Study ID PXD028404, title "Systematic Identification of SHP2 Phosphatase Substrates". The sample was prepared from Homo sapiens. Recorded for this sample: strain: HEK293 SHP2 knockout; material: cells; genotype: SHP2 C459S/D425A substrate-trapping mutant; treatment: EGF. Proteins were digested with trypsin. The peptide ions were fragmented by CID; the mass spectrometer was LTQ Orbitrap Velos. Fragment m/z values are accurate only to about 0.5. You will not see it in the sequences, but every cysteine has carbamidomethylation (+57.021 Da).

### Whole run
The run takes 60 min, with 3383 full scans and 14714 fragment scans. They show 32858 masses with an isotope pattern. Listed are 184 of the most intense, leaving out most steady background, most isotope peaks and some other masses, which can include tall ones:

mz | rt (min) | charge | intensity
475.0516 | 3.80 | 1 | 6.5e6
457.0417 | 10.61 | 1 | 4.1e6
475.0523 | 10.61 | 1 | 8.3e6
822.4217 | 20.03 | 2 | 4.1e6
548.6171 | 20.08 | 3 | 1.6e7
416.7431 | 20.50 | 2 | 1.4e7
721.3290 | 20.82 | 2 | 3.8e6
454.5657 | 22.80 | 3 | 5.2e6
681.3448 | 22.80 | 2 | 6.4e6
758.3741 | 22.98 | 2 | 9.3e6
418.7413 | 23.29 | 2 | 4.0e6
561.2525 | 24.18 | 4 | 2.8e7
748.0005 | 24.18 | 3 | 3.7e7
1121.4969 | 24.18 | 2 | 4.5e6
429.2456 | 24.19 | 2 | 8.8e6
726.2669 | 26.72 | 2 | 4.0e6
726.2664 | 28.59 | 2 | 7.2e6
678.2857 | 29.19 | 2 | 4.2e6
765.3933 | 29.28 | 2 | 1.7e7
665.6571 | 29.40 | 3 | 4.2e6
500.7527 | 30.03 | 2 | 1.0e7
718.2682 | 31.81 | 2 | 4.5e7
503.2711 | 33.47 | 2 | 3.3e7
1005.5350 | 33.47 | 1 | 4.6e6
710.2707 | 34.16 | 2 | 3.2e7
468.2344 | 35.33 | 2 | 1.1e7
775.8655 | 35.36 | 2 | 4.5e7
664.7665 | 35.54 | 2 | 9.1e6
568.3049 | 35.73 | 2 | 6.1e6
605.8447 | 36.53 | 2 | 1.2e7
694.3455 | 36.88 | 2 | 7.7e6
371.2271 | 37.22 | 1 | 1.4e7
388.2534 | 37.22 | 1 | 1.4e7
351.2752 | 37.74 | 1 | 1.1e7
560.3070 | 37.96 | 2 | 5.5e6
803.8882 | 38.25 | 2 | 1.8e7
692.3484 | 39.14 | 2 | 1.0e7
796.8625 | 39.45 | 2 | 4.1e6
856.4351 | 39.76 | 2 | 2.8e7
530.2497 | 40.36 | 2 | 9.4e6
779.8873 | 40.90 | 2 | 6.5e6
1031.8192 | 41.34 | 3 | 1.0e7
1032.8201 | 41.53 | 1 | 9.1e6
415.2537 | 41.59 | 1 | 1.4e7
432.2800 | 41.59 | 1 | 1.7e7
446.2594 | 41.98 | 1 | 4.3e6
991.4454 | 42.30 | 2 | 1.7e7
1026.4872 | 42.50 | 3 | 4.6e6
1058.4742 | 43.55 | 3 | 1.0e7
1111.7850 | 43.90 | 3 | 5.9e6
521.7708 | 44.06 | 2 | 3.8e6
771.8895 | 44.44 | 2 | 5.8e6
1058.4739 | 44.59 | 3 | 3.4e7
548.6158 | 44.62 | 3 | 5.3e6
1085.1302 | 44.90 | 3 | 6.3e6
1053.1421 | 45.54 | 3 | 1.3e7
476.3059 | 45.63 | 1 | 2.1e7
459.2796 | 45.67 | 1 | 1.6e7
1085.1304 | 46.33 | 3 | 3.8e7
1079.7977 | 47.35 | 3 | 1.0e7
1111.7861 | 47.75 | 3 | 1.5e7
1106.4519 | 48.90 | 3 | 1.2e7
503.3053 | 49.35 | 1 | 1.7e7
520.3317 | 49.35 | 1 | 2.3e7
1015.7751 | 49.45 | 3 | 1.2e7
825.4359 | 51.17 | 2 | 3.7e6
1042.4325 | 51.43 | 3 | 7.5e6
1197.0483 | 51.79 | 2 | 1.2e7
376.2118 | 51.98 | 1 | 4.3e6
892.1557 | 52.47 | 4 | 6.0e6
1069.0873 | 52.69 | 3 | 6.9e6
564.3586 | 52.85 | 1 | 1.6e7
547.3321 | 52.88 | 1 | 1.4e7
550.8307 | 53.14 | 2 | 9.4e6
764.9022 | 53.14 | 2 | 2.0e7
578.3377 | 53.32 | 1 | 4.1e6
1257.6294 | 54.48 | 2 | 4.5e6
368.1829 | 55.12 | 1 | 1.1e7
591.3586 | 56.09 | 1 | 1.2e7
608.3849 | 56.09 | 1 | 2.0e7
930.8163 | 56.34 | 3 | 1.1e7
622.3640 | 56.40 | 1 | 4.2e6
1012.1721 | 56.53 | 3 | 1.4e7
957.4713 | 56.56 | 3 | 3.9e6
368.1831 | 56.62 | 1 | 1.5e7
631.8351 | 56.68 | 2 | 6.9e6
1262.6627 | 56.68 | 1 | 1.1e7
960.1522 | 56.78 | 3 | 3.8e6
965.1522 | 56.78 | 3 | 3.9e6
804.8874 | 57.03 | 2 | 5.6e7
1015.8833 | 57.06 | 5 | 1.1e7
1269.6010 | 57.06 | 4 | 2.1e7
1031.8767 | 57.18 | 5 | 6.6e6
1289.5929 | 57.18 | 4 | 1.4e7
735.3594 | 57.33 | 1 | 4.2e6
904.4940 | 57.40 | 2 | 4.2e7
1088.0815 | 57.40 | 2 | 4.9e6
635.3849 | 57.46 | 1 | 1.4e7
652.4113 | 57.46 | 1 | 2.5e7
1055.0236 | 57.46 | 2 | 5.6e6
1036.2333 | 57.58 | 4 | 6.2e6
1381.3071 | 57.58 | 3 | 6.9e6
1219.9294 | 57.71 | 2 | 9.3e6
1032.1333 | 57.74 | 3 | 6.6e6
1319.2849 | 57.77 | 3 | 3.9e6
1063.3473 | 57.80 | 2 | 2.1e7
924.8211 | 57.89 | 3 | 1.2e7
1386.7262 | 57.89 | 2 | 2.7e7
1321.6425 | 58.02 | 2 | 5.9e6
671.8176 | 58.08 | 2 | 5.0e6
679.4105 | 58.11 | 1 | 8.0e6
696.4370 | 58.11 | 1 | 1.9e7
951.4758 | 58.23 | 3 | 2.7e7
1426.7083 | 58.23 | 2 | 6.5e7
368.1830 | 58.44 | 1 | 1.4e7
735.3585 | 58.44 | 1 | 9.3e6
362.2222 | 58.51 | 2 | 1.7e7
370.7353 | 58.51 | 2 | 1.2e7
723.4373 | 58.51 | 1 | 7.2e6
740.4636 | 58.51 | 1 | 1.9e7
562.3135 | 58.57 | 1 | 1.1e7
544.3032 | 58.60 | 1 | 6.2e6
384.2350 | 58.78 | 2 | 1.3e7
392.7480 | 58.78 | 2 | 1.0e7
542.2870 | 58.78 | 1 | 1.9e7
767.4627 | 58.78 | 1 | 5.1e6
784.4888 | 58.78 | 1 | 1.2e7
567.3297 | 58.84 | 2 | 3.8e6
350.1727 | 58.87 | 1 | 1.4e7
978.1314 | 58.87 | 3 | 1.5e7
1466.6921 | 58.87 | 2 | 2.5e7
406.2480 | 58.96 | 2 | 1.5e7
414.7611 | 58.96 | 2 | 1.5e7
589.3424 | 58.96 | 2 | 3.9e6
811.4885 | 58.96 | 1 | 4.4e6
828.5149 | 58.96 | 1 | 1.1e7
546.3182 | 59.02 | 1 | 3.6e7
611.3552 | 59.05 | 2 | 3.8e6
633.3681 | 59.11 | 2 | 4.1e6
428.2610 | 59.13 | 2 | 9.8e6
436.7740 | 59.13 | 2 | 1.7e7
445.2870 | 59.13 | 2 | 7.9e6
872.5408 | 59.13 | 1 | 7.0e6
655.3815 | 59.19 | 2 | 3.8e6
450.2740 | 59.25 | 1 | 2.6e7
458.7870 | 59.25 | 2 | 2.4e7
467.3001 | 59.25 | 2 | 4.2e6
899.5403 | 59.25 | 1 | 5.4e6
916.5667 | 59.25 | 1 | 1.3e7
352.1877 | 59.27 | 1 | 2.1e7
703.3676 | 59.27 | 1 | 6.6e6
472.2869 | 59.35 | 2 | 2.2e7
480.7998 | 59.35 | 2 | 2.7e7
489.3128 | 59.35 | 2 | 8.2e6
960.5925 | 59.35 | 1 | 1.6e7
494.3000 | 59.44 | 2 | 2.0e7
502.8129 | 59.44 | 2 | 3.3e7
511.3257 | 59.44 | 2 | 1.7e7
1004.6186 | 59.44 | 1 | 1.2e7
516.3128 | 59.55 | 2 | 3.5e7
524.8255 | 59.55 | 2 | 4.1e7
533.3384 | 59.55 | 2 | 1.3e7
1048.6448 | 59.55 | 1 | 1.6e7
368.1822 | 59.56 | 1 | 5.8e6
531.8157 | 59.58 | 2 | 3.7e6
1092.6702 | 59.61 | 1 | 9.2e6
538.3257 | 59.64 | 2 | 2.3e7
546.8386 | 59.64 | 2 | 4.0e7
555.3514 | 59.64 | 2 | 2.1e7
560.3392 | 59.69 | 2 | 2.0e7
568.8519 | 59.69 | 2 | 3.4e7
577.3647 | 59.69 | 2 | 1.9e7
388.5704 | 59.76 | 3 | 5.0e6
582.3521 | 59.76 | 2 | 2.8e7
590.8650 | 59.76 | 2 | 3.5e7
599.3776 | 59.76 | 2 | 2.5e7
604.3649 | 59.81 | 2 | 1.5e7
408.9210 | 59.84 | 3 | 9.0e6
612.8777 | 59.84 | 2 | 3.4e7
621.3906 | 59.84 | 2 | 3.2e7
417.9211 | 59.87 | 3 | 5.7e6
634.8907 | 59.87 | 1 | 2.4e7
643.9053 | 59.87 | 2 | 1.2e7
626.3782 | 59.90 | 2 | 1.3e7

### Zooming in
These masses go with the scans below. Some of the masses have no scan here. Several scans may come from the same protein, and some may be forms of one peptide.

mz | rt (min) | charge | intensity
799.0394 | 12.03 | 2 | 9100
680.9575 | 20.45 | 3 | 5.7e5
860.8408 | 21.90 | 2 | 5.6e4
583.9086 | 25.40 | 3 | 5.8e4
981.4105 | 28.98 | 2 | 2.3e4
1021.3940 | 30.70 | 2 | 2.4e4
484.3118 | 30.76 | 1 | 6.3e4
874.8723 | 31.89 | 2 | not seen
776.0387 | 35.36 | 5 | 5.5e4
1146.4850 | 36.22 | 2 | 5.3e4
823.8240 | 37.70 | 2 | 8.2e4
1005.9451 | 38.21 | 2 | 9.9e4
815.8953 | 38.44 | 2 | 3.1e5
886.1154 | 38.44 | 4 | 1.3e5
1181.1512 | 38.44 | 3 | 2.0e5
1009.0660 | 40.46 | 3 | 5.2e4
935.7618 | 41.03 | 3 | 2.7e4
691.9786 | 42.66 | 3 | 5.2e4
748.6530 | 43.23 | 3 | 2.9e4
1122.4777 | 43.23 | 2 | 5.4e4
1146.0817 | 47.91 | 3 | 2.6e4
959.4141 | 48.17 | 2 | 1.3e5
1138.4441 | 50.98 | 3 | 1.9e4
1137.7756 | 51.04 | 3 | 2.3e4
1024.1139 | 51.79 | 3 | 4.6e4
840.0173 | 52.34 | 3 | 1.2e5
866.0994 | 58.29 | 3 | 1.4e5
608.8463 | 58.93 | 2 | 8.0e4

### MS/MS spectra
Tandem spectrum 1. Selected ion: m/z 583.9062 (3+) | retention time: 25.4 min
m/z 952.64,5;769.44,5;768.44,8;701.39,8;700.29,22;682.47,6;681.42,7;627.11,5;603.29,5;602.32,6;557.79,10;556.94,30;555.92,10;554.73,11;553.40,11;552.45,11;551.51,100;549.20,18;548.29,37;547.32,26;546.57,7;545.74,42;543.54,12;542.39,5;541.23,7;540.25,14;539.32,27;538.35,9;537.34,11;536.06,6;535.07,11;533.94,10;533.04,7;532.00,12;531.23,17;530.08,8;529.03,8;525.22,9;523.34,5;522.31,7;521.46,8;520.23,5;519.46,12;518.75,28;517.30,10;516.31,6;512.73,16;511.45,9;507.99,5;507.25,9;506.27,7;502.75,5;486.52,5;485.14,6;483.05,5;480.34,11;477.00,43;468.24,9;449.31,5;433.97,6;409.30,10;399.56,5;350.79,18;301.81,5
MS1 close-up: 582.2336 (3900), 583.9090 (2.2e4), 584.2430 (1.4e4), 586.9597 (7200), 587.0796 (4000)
Marked peaks:
* 409.30 = y3+
* 480.34 = y4+
* 681.42 = y6+
* 768.44 = y7+
* 952.64 = y9+
* 477.00 = y9++
* 519.46 = y13+++
* 535.07 = b9++
* 511.45 = y10-H3PO4++
* 350.79 = b6-H3PO4++
* 543.54 = b10-H3PO4++
* 700.29 = y12++ or b6-H3PO4+
* 551.51 = precursor-H3PO4+++
* 769.44 = y7+ iso1
Suggested sequence: GHRS[Phospho]LS[Phospho]PSSNSAFSR, 0.65; or GHRSLS[Phospho]PS[Phospho]SNSAFSR, 0.10; or GHRSLS[Phospho]PSS[Phospho]NSAFSR, 0.05; or something unlisted, 0.20
Localization is not certain.

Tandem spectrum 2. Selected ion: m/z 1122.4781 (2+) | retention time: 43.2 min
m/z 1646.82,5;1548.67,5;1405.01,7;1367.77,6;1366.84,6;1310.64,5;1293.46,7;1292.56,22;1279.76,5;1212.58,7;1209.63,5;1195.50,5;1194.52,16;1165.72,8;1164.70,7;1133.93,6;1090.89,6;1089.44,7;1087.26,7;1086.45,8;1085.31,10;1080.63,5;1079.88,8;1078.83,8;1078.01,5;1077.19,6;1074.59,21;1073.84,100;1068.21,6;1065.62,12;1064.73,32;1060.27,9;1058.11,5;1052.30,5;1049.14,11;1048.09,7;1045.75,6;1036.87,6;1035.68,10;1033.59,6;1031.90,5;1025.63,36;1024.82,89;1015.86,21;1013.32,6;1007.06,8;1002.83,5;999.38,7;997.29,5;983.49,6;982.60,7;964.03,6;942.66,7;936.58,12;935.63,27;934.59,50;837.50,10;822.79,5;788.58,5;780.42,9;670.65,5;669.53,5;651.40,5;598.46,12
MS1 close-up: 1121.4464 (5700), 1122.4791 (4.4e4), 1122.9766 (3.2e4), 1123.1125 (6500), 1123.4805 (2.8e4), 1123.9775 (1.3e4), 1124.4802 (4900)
Marked peaks:
* 598.46 = y5+
* 669.53 = y6+
* 837.50 = y8+
* 934.59 = y9+
* 1035.68 = y10+
* 1164.70 = y11+
* 1279.76 = y12+
* 1366.84 = y13+
* 780.42 = b6-H3PO4+
* 1548.67 = b14-H3PO4+
* 1052.30 = a8+
* 1073.84 = precursor-H3PO4++
* 935.63 = y9+ iso1
* 1036.87 = y10+ iso1
* 1367.77 = y13+ iso1
Suggested sequence: RES[Phospho]ES[Phospho]ESDETPPAAPQLIK, 0.85; or RES[Phospho]ESES[Phospho]DETPPAAPQLIK, 0.10
Localization is not certain.

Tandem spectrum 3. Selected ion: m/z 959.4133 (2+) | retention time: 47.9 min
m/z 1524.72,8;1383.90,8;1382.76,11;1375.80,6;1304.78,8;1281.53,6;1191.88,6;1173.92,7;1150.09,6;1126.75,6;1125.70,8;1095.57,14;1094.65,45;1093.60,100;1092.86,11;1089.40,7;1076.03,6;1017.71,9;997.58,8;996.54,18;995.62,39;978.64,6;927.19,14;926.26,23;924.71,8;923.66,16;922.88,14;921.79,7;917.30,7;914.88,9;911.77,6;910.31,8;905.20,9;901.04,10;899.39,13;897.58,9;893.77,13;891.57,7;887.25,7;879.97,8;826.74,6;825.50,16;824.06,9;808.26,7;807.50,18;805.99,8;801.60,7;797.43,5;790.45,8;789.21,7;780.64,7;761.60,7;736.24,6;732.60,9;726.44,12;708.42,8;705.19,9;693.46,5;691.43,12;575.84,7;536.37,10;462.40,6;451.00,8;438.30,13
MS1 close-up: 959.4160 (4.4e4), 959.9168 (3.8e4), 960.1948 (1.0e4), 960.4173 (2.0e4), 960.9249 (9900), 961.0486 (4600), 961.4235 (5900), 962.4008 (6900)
Marked peaks:
* 536.37 = y4+
* 732.60 = y6+
* 899.39 = y7+
* 996.54 = y8+
* 1093.60 = y9+
* 1524.72 = y14+
* 825.50 = b8+
* 1382.76 = b13+
* 438.30 = y4-H3PO4+
* 801.60 = y7-H3PO4+
* 978.64 = y8-H2O+
* 995.62 = y9-H3PO4+
* 807.50 = b8-H2O+
* 797.43 = a8+
* 997.58 = y8+ iso1
* 1094.65 = y9+ iso1
* 1383.90 = b13+ iso1
Suggested sequence: M[Oxidation]FVSSSGLPPS[Phospho]PVPS[Phospho]PR, 0.90

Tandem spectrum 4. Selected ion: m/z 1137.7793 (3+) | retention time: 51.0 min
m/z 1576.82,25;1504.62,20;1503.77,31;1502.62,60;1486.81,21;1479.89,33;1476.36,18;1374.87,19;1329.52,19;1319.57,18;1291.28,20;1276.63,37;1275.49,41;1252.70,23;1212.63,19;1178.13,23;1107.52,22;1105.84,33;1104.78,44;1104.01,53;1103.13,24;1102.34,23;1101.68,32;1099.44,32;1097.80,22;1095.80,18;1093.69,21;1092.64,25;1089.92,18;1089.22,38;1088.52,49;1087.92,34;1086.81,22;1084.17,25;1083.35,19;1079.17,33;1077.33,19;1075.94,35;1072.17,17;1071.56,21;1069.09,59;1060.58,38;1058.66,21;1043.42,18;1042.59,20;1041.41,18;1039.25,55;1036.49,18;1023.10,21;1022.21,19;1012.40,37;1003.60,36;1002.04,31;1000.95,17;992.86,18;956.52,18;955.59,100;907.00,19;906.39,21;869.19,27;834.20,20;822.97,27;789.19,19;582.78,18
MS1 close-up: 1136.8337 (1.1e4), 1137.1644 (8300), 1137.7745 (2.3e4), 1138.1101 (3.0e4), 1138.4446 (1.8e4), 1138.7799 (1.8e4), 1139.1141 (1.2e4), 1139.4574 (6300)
Marked peaks:
* 1088.52 = y9+
* 955.59 = y16++
* 1012.40 = y17++
* 1069.09 = y18++
* 1275.49 = b10+
* 1502.62 = b12+
* 1329.52 = y11-NH3+
* 906.39 = y16-H3PO4++
* 1089.22 = b18-H2O++
* 869.19 = b14++ or y7-NH3+
* 1276.63 = b10+ iso1
* 1503.77 = b12+ iso1
Suggested sequence: EEEEEEEEEINIYAVTEEESDEEGS[Phospho]QEK, 0.30; or EEEEEEEEEINIYAVTEEES[Phospho]DEEGSQEK, 0.25; or something unlisted, 0.45
Localization is not certain.

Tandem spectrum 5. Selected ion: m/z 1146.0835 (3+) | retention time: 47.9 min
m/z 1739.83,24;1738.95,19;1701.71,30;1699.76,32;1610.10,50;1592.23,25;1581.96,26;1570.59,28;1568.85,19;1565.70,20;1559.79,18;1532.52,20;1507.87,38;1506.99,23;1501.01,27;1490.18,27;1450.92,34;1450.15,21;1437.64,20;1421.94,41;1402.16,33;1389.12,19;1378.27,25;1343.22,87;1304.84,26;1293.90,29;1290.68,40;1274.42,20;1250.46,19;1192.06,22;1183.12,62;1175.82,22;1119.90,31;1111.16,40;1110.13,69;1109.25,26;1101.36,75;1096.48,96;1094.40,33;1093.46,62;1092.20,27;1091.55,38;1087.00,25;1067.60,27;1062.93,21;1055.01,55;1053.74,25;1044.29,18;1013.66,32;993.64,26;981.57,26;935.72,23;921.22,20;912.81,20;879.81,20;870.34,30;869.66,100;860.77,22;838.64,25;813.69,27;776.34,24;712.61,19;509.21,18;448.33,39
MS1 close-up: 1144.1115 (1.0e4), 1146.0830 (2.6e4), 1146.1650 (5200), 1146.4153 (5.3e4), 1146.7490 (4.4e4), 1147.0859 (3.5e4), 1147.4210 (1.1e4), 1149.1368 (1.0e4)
Marked peaks:
* 448.33 = y4+
* 869.66 = y13++
* 1062.93 = y16++
* 1192.06 = y18++
* 1378.27 = y21++
* 1421.94 = y22++
* 1450.15 = y23++
* 1507.87 = y24++
* 1570.59 = b14+
* 1699.76 = b15+
* 1437.64 = b23++
* 1568.85 = b25++
* 1274.42 = y9-NH3+
* 1559.79 = b25-H2O++
Suggested sequence: M[Oxidation]AGFDGSAWDEEEEEPPDHQY[Phospho]Y[Phospho]NDFPGK, 0.90

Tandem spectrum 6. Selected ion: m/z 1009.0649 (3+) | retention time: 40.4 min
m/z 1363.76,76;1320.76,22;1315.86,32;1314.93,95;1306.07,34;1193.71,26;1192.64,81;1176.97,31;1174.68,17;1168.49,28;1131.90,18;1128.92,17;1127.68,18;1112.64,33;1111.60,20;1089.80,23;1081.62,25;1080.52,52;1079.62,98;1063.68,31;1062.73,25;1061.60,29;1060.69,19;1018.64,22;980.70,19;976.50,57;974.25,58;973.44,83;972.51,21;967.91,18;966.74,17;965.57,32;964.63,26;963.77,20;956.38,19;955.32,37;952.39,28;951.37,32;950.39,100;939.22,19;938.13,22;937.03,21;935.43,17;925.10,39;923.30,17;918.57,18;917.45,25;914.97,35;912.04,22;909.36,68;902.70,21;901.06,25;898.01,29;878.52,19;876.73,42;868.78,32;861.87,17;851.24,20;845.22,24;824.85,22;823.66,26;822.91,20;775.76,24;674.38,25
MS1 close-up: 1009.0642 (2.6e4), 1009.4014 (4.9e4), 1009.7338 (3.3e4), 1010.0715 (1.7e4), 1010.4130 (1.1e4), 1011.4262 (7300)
Marked peaks:
* 950.39 = y8+
* 1079.62 = y9+
* 1192.64 = y10+
* 1320.76 = y11+
* 1314.93 = y21++
* 909.36 = y22+++
* 674.38 = b6+
* 917.45 = b15++
* 1127.68 = y19-H3PO4++
* 868.78 = b15-H3PO4++
* 925.10 = b16-H3PO4++
* 976.50 = precursor-H3PO4+++
* 951.37 = y8+ iso1
* 1080.52 = y9+ iso1
* 1193.71 = y10+ iso1
Suggested sequence: GENPFEIQDHS[Phospho]QDQQIEGDEEDEEK, 0.90

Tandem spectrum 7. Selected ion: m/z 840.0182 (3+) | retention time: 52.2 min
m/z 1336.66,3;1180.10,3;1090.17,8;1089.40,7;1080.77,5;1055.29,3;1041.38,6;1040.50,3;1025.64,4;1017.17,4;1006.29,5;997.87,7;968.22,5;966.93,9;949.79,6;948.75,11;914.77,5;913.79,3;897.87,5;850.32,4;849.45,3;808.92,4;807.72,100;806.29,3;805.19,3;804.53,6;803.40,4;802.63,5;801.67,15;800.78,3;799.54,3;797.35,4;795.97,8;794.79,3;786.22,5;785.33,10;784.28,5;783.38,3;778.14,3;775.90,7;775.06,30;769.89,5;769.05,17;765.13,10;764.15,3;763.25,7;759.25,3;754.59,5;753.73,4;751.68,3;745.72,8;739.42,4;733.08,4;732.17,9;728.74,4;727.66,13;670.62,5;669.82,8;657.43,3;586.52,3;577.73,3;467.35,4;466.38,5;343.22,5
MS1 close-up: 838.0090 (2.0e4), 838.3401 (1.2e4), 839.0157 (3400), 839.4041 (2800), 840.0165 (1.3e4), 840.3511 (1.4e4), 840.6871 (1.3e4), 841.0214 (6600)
Marked peaks:
* 727.66 = y13++
* 785.33 = y14++
* 849.45 = y15++
* 948.75 = y17-H3PO4++
* 968.22 = b18-H3PO4++
* 807.72 = precursor-H3PO4+++
Suggested sequence: AGNS[Phospho]DS[Phospho]EEDDANGRVELILEPK, 0.90

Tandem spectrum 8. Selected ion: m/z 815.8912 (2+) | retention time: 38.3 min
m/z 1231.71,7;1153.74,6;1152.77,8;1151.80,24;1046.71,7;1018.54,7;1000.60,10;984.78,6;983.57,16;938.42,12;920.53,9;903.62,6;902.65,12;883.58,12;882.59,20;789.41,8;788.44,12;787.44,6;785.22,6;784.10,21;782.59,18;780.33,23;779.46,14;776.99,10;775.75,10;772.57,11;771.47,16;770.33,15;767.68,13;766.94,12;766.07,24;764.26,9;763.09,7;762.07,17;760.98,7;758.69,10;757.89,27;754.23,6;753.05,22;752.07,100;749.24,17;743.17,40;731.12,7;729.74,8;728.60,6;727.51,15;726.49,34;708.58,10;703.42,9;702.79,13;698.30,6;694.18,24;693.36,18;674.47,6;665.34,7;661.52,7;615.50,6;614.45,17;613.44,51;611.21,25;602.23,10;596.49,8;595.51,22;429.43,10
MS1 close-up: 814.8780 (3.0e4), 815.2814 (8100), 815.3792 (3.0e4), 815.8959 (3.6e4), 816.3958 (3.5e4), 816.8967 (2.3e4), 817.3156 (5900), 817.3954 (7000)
Marked peaks:
* 429.43 = y4+
* 613.44 = y6+
* 726.49 = y7+
* 882.59 = y9+
* 983.57 = y10+
* 1151.80 = y12+
* 752.07 = y15++
* 787.44 = y16++
* 749.24 = b8+
* 1018.54 = b11+
* 743.17 = y15-H2O++
* 788.44 = b9-H2O+
* 920.53 = b11-H3PO4+
* 1000.60 = b11-H2O+
* 614.45 = y6+ iso1
* 727.51 = y7+ iso1
* 883.58 = y9+ iso1
* 1152.77 = y12+ iso1
Suggested sequence: GAPSS[Phospho]PATGVLPSPQGK, 0.85; or GAPS[Phospho]SPATGVLPSPQGK, 0.15
Localization is not certain.

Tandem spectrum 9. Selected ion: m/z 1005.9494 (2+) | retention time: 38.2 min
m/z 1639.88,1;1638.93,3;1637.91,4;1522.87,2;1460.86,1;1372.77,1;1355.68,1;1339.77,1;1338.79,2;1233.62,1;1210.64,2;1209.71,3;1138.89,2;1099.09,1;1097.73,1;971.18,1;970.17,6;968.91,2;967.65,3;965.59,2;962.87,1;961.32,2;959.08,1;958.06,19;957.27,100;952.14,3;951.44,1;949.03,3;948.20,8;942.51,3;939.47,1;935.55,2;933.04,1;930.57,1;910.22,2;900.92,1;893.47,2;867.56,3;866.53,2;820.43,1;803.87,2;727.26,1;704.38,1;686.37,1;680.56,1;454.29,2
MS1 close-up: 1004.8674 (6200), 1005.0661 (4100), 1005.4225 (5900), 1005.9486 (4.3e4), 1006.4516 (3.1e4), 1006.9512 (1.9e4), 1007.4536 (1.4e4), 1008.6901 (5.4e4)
Marked peaks:
* 866.53 = b8+
* 1209.71 = b11+
* 1338.79 = b12+
* 1233.62 = y11-H3PO4+
* 1522.87 = b14-H3PO4+
* 1637.91 = b15-H3PO4+
* 967.65 = a9+
* 957.27 = precursor-H3PO4++
* 1210.64 = b11+ iso1
* 1339.77 = b12+ iso1
* 1638.93 = b15-H3PO4+ iso1
Suggested sequence: ARLLPEGEETLES[Phospho]DDEK, 0.99

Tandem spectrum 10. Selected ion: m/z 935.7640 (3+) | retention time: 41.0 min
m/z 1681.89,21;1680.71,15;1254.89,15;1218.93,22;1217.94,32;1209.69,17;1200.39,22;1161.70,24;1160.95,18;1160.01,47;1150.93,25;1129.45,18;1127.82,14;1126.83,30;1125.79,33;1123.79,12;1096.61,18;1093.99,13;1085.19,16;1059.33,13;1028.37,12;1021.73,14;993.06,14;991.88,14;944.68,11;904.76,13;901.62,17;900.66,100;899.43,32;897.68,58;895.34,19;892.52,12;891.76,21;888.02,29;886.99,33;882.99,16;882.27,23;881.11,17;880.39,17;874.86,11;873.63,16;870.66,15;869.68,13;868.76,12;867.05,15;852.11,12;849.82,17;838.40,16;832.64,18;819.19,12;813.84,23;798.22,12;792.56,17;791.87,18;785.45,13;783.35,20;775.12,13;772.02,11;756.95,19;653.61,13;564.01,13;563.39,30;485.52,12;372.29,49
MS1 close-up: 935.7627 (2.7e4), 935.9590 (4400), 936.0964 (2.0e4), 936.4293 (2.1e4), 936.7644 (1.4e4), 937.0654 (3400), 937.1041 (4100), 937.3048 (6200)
Marked peaks:
* 372.29 = y4+
* 485.52 = y5+
* 900.66 = y9+
* 1125.79 = y11+
* 1254.89 = y12+
* 563.39 = b4+
* 792.56 = b6+
* 1021.73 = b8+
* 1680.71 = b13+
* 1217.94 = b20++
* 791.87 = b13-H3PO4++
* 904.76 = b15-H3PO4++
* 944.68 = b15-H2O++
* 901.62 = y9+ iso1
Suggested sequence: YRDQQTQTS[Phospho]FSEEPQSSQLLPGAK, 0.35; or YRDQQTQTSFS[Phospho]EEPQSSQLLPGAK, 0.35; or Y[Phospho]RDQQTQTSFSEEPQSSQLLPGAK, 0.10; or YRDQQTQT[Phospho]SFSEEPQSSQLLPGAK, 0.05; or something unlisted, 0.15
Localization is not certain.

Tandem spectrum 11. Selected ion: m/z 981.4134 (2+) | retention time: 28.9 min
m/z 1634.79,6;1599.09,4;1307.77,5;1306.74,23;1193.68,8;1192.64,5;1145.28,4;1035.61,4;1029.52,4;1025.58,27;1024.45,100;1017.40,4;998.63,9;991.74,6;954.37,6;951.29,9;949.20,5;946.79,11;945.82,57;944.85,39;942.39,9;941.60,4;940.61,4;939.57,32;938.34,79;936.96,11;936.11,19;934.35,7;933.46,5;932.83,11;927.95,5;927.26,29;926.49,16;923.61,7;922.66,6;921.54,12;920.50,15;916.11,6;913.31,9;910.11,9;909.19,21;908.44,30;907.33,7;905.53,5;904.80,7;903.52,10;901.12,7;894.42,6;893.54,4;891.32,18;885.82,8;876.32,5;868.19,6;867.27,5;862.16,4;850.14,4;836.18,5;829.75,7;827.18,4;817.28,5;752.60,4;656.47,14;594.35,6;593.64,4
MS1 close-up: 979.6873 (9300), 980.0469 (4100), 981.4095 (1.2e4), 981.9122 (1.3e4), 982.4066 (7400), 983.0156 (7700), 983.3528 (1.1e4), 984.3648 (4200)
Marked peaks:
* 927.26 = y8+
* 1024.45 = y9+
* 1192.64 = y11+
* 1306.74 = y12+
* 656.47 = b7+
* 867.27 = b9+
* 938.34 = b10+
* 1035.61 = b11+
* 926.49 = y9-H3PO4+
* 920.50 = b10-H2O+
* 1017.40 = b11-H2O+
* 932.83 = precursor-H3PO4++
* 1025.58 = y9+ iso1
* 1307.77 = y12+ iso1
Suggested sequence: AGEAPTENPAPPTQQS[Phospho]SAE, 0.35; or AGEAPTENPAPPTQQSS[Phospho]AE, 0.30; or AGEAPTENPAPPT[Phospho]QQSSAE, 0.25
Localization is not certain.

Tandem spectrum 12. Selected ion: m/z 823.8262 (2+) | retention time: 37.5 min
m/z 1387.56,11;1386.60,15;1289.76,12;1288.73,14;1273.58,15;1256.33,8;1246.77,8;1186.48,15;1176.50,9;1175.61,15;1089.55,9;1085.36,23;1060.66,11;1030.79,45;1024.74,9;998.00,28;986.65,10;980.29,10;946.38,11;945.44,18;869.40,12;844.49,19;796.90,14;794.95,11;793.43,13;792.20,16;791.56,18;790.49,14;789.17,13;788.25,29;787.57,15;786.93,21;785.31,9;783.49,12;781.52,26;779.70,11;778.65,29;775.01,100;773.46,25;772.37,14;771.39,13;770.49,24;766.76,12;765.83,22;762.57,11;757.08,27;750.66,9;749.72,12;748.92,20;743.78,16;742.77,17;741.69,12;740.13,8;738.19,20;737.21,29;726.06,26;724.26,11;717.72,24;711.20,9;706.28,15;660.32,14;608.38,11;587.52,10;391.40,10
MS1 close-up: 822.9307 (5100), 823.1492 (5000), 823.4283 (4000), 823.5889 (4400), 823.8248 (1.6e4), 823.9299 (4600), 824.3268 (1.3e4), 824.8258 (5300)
Marked peaks:
* 706.28 = y5+
* 869.40 = y6+
* 1085.36 = y8+
* 1186.48 = y9+
* 1273.58 = y10+
* 1386.60 = y11+
* 608.38 = y5-H3PO4+
* 1175.61 = y10-H3PO4+
* 775.01 = precursor-H3PO4++
* 1176.50 = y10-H3PO4+ iso1
* 1387.56 = y11+ iso1
Suggested sequence: LM[Oxidation]LSTSEYS[Phospho]QS[Phospho]PK, 0.85; or LM[Oxidation]LSTSEY[Phospho]SQS[Phospho]PK, 0.10
Localization is not certain.

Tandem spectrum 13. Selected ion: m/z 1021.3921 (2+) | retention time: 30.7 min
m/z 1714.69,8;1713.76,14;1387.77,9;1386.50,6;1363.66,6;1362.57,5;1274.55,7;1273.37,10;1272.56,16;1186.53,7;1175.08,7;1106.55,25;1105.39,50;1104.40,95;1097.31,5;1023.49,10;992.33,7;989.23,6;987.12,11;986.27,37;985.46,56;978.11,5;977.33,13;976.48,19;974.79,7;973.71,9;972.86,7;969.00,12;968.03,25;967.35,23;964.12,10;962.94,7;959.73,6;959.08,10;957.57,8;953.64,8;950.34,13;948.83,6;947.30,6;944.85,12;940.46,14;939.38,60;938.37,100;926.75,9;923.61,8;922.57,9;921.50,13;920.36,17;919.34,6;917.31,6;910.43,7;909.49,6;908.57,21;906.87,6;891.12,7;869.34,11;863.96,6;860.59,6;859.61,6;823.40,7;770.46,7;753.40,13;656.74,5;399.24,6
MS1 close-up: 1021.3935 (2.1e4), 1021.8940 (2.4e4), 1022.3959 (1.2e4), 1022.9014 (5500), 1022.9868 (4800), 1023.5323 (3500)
Marked peaks:
* 1104.40 = y9+
* 1272.56 = y11+
* 1386.50 = y12+
* 1713.76 = y15+
* 770.46 = b8+
* 938.37 = b10+
* 989.23 = y8-H2O+
* 753.40 = b8-NH3+
* 920.36 = b10-H2O+
* 939.38 = b10+ iso1
* 1105.39 = y9+ iso1
* 1273.37 = y11+ iso1
* 1714.69 = y15+ iso1
Suggested sequence: AGEAPTENPAPPT[Phospho]QQSS[Phospho]AE, 0.45; or AGEAPTENPAPPT[Phospho]QQS[Phospho]SAE, 0.35; or AGEAPTENPAPPTQQS[Phospho]S[Phospho]AE, 0.05
Localization is not certain.

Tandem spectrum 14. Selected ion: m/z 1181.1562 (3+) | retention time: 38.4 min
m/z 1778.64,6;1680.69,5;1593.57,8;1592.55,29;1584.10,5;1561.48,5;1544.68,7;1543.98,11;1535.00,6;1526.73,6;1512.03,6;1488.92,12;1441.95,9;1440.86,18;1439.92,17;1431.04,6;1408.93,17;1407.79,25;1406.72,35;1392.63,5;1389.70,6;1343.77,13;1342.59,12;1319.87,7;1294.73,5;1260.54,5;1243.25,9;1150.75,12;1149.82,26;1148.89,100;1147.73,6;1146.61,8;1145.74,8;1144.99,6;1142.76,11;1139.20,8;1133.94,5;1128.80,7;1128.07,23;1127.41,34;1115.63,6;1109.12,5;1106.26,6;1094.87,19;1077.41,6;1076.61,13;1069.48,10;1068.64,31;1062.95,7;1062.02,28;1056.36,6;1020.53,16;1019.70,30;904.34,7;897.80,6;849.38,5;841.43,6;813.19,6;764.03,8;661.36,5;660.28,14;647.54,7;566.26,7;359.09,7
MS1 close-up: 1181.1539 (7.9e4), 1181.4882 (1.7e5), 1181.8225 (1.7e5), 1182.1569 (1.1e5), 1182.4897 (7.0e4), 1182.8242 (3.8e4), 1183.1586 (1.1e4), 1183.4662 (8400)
Marked peaks:
* 660.28 = y6+
* 904.34 = y8+
* 1243.25 = y11+
* 897.80 = y16++
* 1068.64 = y19++
* 1488.92 = y27++
* 566.26 = b5+
* 647.54 = b12++
* 1406.72 = b13+
* 1319.87 = b24++
* 1535.00 = b28++
* 1260.54 = y12-H3PO4+
* 1526.73 = y14-H3PO4+
* 764.03 = y14-H3PO4++
* 1392.63 = b26-H3PO4++
* 1076.61 = y10+ or b10-H2O+
* 1094.87 = y30+++ or b10+
* 1439.92 = y27-H3PO4++ or y26++
* 1148.89 = precursor-H3PO4+++
* 661.36 = y6+ iso1
* 1407.79 = b13+ iso1
Suggested sequence: M[Oxidation]LPHAPGVQM[Oxidation]QAIPEDAVHEDS[Phospho]GDEDGEDPDK, 0.95

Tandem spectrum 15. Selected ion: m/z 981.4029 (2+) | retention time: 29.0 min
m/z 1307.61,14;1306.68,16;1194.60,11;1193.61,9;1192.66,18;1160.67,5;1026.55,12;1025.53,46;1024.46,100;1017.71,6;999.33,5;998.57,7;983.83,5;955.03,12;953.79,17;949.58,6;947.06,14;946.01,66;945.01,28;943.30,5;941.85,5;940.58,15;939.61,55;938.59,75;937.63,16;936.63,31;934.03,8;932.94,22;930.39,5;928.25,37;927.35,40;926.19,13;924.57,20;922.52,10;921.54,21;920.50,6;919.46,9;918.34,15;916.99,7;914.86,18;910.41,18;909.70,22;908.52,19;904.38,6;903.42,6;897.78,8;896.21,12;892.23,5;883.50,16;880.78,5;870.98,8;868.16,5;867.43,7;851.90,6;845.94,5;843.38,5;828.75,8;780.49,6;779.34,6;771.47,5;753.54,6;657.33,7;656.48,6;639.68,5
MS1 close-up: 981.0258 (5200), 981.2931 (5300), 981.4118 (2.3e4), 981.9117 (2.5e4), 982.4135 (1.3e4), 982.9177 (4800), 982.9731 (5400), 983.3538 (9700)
Marked peaks:
* 927.35 = y8+
* 1024.46 = y9+
* 1192.66 = y11+
* 1306.68 = y12+
* 656.48 = b7+
* 867.43 = b9+
* 938.59 = b10+
* 753.54 = b8-NH3+
* 921.54 = b10-NH3+
* 1017.71 = b11-H2O+
* 922.52 = b10-NH3+ iso1
* 939.61 = b10+ iso1
* 1025.53 = y9+ iso1
* 1193.61 = y11+ iso1
* 1307.61 = y12+ iso1
Suggested sequence: AGEAPTENPAPPT[Phospho]QQSSAE, 0.45; or AGEAPTENPAPPTQQS[Phospho]SAE, 0.35; or AGEAPTENPAPPTQQSS[Phospho]AE, 0.15
Localization is not certain.

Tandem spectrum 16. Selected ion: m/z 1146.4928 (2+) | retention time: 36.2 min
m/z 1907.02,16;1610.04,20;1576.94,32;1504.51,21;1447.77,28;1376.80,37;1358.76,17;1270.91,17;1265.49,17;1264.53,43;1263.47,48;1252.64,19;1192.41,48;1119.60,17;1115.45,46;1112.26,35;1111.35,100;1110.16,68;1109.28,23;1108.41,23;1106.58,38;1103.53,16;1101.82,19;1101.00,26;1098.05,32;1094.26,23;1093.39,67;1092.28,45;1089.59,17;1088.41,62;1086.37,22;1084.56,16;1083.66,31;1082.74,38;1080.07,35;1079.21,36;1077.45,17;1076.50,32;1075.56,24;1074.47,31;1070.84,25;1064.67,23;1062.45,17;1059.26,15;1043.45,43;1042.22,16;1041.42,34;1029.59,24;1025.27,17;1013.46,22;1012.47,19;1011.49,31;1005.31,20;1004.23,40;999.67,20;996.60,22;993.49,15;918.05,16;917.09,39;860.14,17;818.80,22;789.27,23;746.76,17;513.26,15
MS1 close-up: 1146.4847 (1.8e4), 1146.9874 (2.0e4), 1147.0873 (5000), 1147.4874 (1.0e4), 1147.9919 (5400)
Marked peaks:
* 789.27 = y7+
* 860.14 = y8+
* 917.09 = y9+
* 1004.23 = y10+
* 1192.41 = y12+
* 1263.47 = y13+
* 1376.80 = y14+
* 1447.77 = y15+
* 1029.59 = b12+
* 1011.49 = b12-H2O+
* 918.05 = y9+ iso1
* 1005.31 = y10+ iso1
* 1012.47 = b12-H2O+ iso1
* 1264.53 = y13+ iso1
Suggested sequence: SVSTSSPAGAAIASTSGAS[Phospho]NNSSSN, 0.75; or SVSTSSPAGAAIASTSGASNNS[Phospho]SSN, 0.10; or something unlisted, 0.15
Localization is not certain.

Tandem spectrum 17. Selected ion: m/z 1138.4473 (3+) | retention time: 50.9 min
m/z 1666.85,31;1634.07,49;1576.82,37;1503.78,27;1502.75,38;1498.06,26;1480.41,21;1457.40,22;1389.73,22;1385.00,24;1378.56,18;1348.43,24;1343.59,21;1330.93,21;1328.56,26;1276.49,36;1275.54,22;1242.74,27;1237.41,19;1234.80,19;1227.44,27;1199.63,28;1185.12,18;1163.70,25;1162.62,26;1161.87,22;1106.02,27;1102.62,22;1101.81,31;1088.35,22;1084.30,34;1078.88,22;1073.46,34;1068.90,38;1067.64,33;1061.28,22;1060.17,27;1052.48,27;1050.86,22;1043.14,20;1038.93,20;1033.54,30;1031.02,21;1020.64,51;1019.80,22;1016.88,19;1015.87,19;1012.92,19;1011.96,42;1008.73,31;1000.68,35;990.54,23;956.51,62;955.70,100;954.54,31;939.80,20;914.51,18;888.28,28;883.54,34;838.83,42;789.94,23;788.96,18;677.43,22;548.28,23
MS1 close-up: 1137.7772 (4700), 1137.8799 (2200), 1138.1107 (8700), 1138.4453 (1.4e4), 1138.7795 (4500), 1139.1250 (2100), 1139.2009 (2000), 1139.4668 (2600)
Marked peaks:
* 548.28 = y5+
* 677.43 = y6+
* 1008.73 = y9+
* 1666.85 = y15+
* 955.70 = y16++
* 1011.96 = y17++
* 1068.90 = y18++
* 1033.54 = b8+
* 1162.62 = b9+
* 1275.54 = b10+
* 1389.73 = b11+
* 1502.75 = b12+
* 1073.46 = b17++
* 990.54 = y9-H2O+
* 1378.56 = y12-NH3+
* 1060.17 = y18-H2O++
* 1237.41 = b20-H2O++
* 1503.78 = b12+ iso1
Suggested sequence: EEEEEEEEEINIY[Phospho]AVTEEESDEEGSQEK picked at isotope +2, 0.45; or EEEEEEEEEINIYAVTEEES[Phospho]DEEGSQEK picked at isotope +2, 0.40; or something unlisted, 0.15
Localization is not certain.

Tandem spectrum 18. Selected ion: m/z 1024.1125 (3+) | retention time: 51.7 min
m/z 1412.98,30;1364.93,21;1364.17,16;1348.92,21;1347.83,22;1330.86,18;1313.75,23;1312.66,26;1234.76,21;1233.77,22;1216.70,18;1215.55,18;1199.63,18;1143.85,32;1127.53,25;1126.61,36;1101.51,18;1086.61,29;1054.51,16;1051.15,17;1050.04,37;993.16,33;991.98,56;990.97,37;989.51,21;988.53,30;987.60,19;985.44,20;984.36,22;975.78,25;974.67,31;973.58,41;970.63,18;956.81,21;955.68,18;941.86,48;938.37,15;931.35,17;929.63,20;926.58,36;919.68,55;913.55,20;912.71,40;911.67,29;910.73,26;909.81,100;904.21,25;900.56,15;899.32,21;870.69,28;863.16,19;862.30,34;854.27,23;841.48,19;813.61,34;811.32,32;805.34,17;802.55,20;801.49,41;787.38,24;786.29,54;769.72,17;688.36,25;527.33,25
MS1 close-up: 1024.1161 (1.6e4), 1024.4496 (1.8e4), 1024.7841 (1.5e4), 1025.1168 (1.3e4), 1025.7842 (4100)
Marked peaks:
* 786.29 = y6+
* 1126.61 = y9+
* 1312.66 = y11+
* 862.30 = y15++
* 919.68 = y16++
* 1364.17 = y24++
* 1412.98 = y25++
* 973.58 = b9+
* 1233.77 = b11+
* 688.36 = y6-H3PO4+
* 801.49 = y7-H3PO4+
* 870.69 = y16-H3PO4++
* 1086.61 = b10+ or b20++
* 1347.83 = b24++ or b12+
* 787.38 = y6+ iso1
* 802.55 = y7-H3PO4+ iso1
* 974.67 = b9+ iso1
* 1127.53 = y9+ iso1
* 1234.76 = b11+ iso1
* 1313.75 = y11+ iso1
Suggested sequence: FVPAENDSILM[Oxidation]NPAQDGEVQLS[Phospho]QNDDK, 0.90

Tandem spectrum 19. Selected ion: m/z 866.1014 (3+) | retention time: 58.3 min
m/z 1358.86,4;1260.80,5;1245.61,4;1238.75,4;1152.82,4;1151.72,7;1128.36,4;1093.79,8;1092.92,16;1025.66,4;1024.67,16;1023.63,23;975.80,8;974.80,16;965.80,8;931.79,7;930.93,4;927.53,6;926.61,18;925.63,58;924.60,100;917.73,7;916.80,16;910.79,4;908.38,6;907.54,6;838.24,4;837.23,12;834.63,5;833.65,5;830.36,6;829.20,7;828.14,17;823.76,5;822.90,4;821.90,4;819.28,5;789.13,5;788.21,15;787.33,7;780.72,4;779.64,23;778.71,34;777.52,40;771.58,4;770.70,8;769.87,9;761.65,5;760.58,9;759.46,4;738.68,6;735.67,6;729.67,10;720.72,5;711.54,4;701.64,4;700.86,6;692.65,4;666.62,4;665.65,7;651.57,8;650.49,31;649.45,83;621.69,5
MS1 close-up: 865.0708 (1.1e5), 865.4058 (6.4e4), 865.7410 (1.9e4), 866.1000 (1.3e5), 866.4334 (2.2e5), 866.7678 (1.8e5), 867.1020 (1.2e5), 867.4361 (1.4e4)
Marked peaks:
* 649.45 = y5+
* 777.52 = y6+
* 924.60 = y7+
* 1023.63 = y8+
* 1151.72 = y9+
* 1238.75 = y10+
* 1092.92 = y19++
* 1128.36 = y20++
* 1245.61 = b12+
* 974.80 = b18++
* 759.46 = y6-H2O+
* 907.54 = y7-NH3+
* 1260.80 = b13-H3PO4+
* 738.68 = b15-H3PO4++
* 788.21 = b16-H3PO4++
* 828.14 = b16-H2O++
* 837.23 = b16++ or y22+++
* 650.49 = y5+ iso1
* 925.63 = y7+ iso1
* 1024.67 = y8+ iso1
* 1152.82 = y9+ iso1
Suggested sequence: SSS[Phospho]APLIHGLSDLSQVFQPYTLR, 0.35; or SS[Phospho]SAPLIHGLSDLSQVFQPYTLR, 0.30; or S[Phospho]SSAPLIHGLSDLSQVFQPYTLR, 0.30
Localization is not certain.

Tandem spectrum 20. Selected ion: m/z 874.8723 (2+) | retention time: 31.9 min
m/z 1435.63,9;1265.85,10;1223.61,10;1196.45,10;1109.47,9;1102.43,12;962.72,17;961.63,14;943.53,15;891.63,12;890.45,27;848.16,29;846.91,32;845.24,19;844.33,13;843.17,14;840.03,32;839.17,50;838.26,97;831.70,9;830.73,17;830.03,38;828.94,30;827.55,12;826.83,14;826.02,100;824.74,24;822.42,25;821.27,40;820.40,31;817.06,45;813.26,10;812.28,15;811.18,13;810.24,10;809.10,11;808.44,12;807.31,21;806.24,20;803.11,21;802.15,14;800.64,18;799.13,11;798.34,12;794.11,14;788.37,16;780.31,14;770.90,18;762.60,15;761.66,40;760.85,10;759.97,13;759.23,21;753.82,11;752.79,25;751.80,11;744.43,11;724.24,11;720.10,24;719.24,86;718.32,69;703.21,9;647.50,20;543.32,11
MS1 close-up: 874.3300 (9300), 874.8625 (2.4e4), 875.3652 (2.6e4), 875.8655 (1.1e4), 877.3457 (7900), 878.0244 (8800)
Marked peaks:
* 788.37 = y6+
* 1102.43 = y9+
* 647.50 = b5+
* 761.66 = b6+
* 961.63 = b8+
* 1223.61 = b10+
* 543.32 = y5-H3PO4+
* 943.53 = b8-H2O+
* 744.43 = b6-NH3+ or b12++
* 890.45 = y8-H3PO4+ or b7+
* 826.02 = precursor-H3PO4++
* 762.60 = b6+ iso1
Suggested sequence: RIITYNEAM[Oxidation]DS[Phospho]PDQ, 0.90

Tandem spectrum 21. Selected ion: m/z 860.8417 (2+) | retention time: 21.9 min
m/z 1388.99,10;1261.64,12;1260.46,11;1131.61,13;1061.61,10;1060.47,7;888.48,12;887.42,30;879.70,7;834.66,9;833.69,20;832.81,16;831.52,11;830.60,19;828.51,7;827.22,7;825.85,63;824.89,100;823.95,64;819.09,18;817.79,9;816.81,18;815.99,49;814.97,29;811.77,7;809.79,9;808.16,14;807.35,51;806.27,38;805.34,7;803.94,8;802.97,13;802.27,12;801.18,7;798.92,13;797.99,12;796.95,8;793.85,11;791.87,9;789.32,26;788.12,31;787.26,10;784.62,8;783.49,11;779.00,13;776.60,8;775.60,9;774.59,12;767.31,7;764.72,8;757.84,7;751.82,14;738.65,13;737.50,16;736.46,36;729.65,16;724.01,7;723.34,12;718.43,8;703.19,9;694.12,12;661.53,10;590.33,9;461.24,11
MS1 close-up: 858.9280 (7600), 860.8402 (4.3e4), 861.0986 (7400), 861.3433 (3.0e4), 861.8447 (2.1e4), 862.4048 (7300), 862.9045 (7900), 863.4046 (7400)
Marked peaks:
* 461.24 = y5+
* 590.33 = y6+
* 887.42 = y9+
* 1060.47 = b10+
* 1131.61 = b11+
* 1260.46 = b12+
* 736.46 = b8-H3PO4+
* 737.50 = b8-H3PO4+ iso1
* 888.48 = y9+ iso1
Suggested sequence: PPAENS[Phospho]SAPEAEQGGAE, 0.45; or PPAENSS[Phospho]APEAEQGGAE, 0.40; or something unlisted, 0.15
Localization is not certain.

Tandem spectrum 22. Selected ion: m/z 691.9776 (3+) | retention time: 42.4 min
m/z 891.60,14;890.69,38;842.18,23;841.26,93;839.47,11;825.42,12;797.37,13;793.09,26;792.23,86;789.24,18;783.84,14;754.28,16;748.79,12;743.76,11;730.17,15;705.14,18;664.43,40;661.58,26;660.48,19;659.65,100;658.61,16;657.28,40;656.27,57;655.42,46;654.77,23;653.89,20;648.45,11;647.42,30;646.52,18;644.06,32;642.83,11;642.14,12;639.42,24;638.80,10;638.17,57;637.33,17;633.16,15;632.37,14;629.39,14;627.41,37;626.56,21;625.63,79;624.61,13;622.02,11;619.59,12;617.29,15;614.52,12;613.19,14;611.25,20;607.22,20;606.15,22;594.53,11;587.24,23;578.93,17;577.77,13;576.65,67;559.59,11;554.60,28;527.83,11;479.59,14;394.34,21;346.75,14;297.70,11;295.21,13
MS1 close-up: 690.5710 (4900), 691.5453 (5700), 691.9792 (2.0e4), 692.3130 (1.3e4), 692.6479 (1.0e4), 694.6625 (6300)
Marked peaks:
* 576.65 = y9++
* 625.63 = y10++
* 841.26 = y15++
* 890.69 = y16++
* 295.21 = b2+
* 655.42 = b6+
* 825.42 = b8+
* 797.37 = y14++ or a8+
* 659.65 = precursor-H3PO4+++
Suggested sequence: M[Oxidation]FVSSSGLPPS[Phospho]PVPS[Phospho]PRR, 0.99

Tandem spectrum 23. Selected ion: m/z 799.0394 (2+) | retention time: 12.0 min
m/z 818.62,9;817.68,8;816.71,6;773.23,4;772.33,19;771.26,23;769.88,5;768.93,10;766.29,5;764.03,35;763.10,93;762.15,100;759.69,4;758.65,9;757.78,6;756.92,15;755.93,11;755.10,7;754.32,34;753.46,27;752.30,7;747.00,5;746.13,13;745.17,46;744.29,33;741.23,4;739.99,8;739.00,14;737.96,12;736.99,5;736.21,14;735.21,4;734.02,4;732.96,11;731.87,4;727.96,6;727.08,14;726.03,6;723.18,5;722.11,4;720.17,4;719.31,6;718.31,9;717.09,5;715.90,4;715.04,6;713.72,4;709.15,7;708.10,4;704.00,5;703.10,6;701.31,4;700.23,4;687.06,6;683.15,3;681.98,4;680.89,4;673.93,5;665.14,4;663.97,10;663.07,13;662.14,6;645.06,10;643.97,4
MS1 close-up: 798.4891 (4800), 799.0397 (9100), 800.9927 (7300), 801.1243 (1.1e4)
Marked peaks: -
Suggested sequence: unidentified

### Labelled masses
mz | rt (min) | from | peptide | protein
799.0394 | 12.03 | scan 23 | not assigned | -
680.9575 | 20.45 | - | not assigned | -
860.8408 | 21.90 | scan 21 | PPAENS[Phospho]SAPEAEQGGAE (site uncertain) | YBX1
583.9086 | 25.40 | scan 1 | GHRS[Phospho]LS[Phospho]PSSNSAFSR (site uncertain) | JCAD
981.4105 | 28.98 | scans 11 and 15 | AGEAPTENPAPPT[Phospho]QQSSAE (site uncertain) | YBX3
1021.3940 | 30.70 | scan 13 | AGEAPTENPAPPT[Phospho]QQSS[Phospho]AE (site uncertain) | YBX3
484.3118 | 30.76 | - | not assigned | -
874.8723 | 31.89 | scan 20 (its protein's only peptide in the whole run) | RIITYNEAM[Oxidation]DS[Phospho]PDQ | NUFIP2 (rests on one peptide)
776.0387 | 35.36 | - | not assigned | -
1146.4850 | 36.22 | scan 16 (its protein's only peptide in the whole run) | SVSTSSPAGAAIASTSGAS[Phospho]NNSSSN (site uncertain) | TLK2 (rests on one peptide)
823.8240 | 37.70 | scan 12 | LM[Oxidation]LSTSEYS[Phospho]QS[Phospho]PK (site uncertain) | TP53BP1
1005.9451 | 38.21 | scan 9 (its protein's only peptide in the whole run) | ARLLPEGEETLES[Phospho]DDEK | C1orf52 (rests on one peptide)
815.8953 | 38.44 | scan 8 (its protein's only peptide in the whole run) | GAPSS[Phospho]PATGVLPSPQGK (site uncertain) | NUP188 (rests on one peptide)
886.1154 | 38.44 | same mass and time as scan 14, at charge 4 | M[Oxidation]LPHAPGVQM[Oxidation]QAIPEDAVHEDS[Phospho]GDEDGEDPDK | HDAC2
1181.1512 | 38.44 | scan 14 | M[Oxidation]LPHAPGVQM[Oxidation]QAIPEDAVHEDS[Phospho]GDEDGEDPDK | HDAC2
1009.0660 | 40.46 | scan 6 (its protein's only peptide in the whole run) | GENPFEIQDHS[Phospho]QDQQIEGDEEDEEK | ZNF326 (rests on one peptide)
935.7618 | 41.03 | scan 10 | YRDQQTQTS[Phospho]FSEEPQSSQLLPGAK (site uncertain) | JCAD
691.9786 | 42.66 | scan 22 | M[Oxidation]FVSSSGLPPS[Phospho]PVPS[Phospho]PRR | PABIR2
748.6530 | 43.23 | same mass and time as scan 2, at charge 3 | RES[Phospho]ES[Phospho]ESDETPPAAPQLIK (site uncertain) | DKC1
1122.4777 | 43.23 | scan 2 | RES[Phospho]ES[Phospho]ESDETPPAAPQLIK (site uncertain) | DKC1
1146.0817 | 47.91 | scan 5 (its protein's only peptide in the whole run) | M[Oxidation]AGFDGSAWDEEEEEPPDHQY[Phospho]Y[Phospho]NDFPGK | SHC1 (rests on one peptide)
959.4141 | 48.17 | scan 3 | M[Oxidation]FVSSSGLPPS[Phospho]PVPS[Phospho]PR | PABIR2
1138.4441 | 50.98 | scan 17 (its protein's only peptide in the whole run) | EEEEEEEEEINIY[Phospho]AVTEEESDEEGSQEK picked at isotope +2 (site uncertain) | ISY1 (rests on one peptide)
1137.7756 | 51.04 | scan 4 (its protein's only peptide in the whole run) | EEEEEEEEEINIYAVTEEESDEEGS[Phospho]QEK (only a guess) | ISY1, if the peptide is right (rests on one peptide)
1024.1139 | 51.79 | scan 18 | FVPAENDSILM[Oxidation]NPAQDGEVQLS[Phospho]QNDDK | TP53BP1
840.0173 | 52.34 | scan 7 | AGNS[Phospho]DS[Phospho]EEDDANGRVELILEPK | WASHC2A (or a close relative)
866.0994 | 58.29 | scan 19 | SSS[Phospho]APLIHGLSDLSQVFQPYTLR (site uncertain) | PABIR2
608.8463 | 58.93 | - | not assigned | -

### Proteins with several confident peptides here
- Scans 1 and 10: 2 peptides of Junctional cadherin 5-associated protein (JCAD, Q9P266). These scans cover residues 686-709 and 752-766 of its 1359 residues.
- Scans 3, 19 and 22: 3 peptides of PABIR family member 2 (PABIR2, Q7Z309). These scans cover residues 23-45 and 127-144 of its 247 residues.
- Scans 12 and 18: 2 peptides of TP53-binding protein 1 (TP53BP1, Q12888). These scans cover residues 515-527 and 559-585 of its 1972 residues.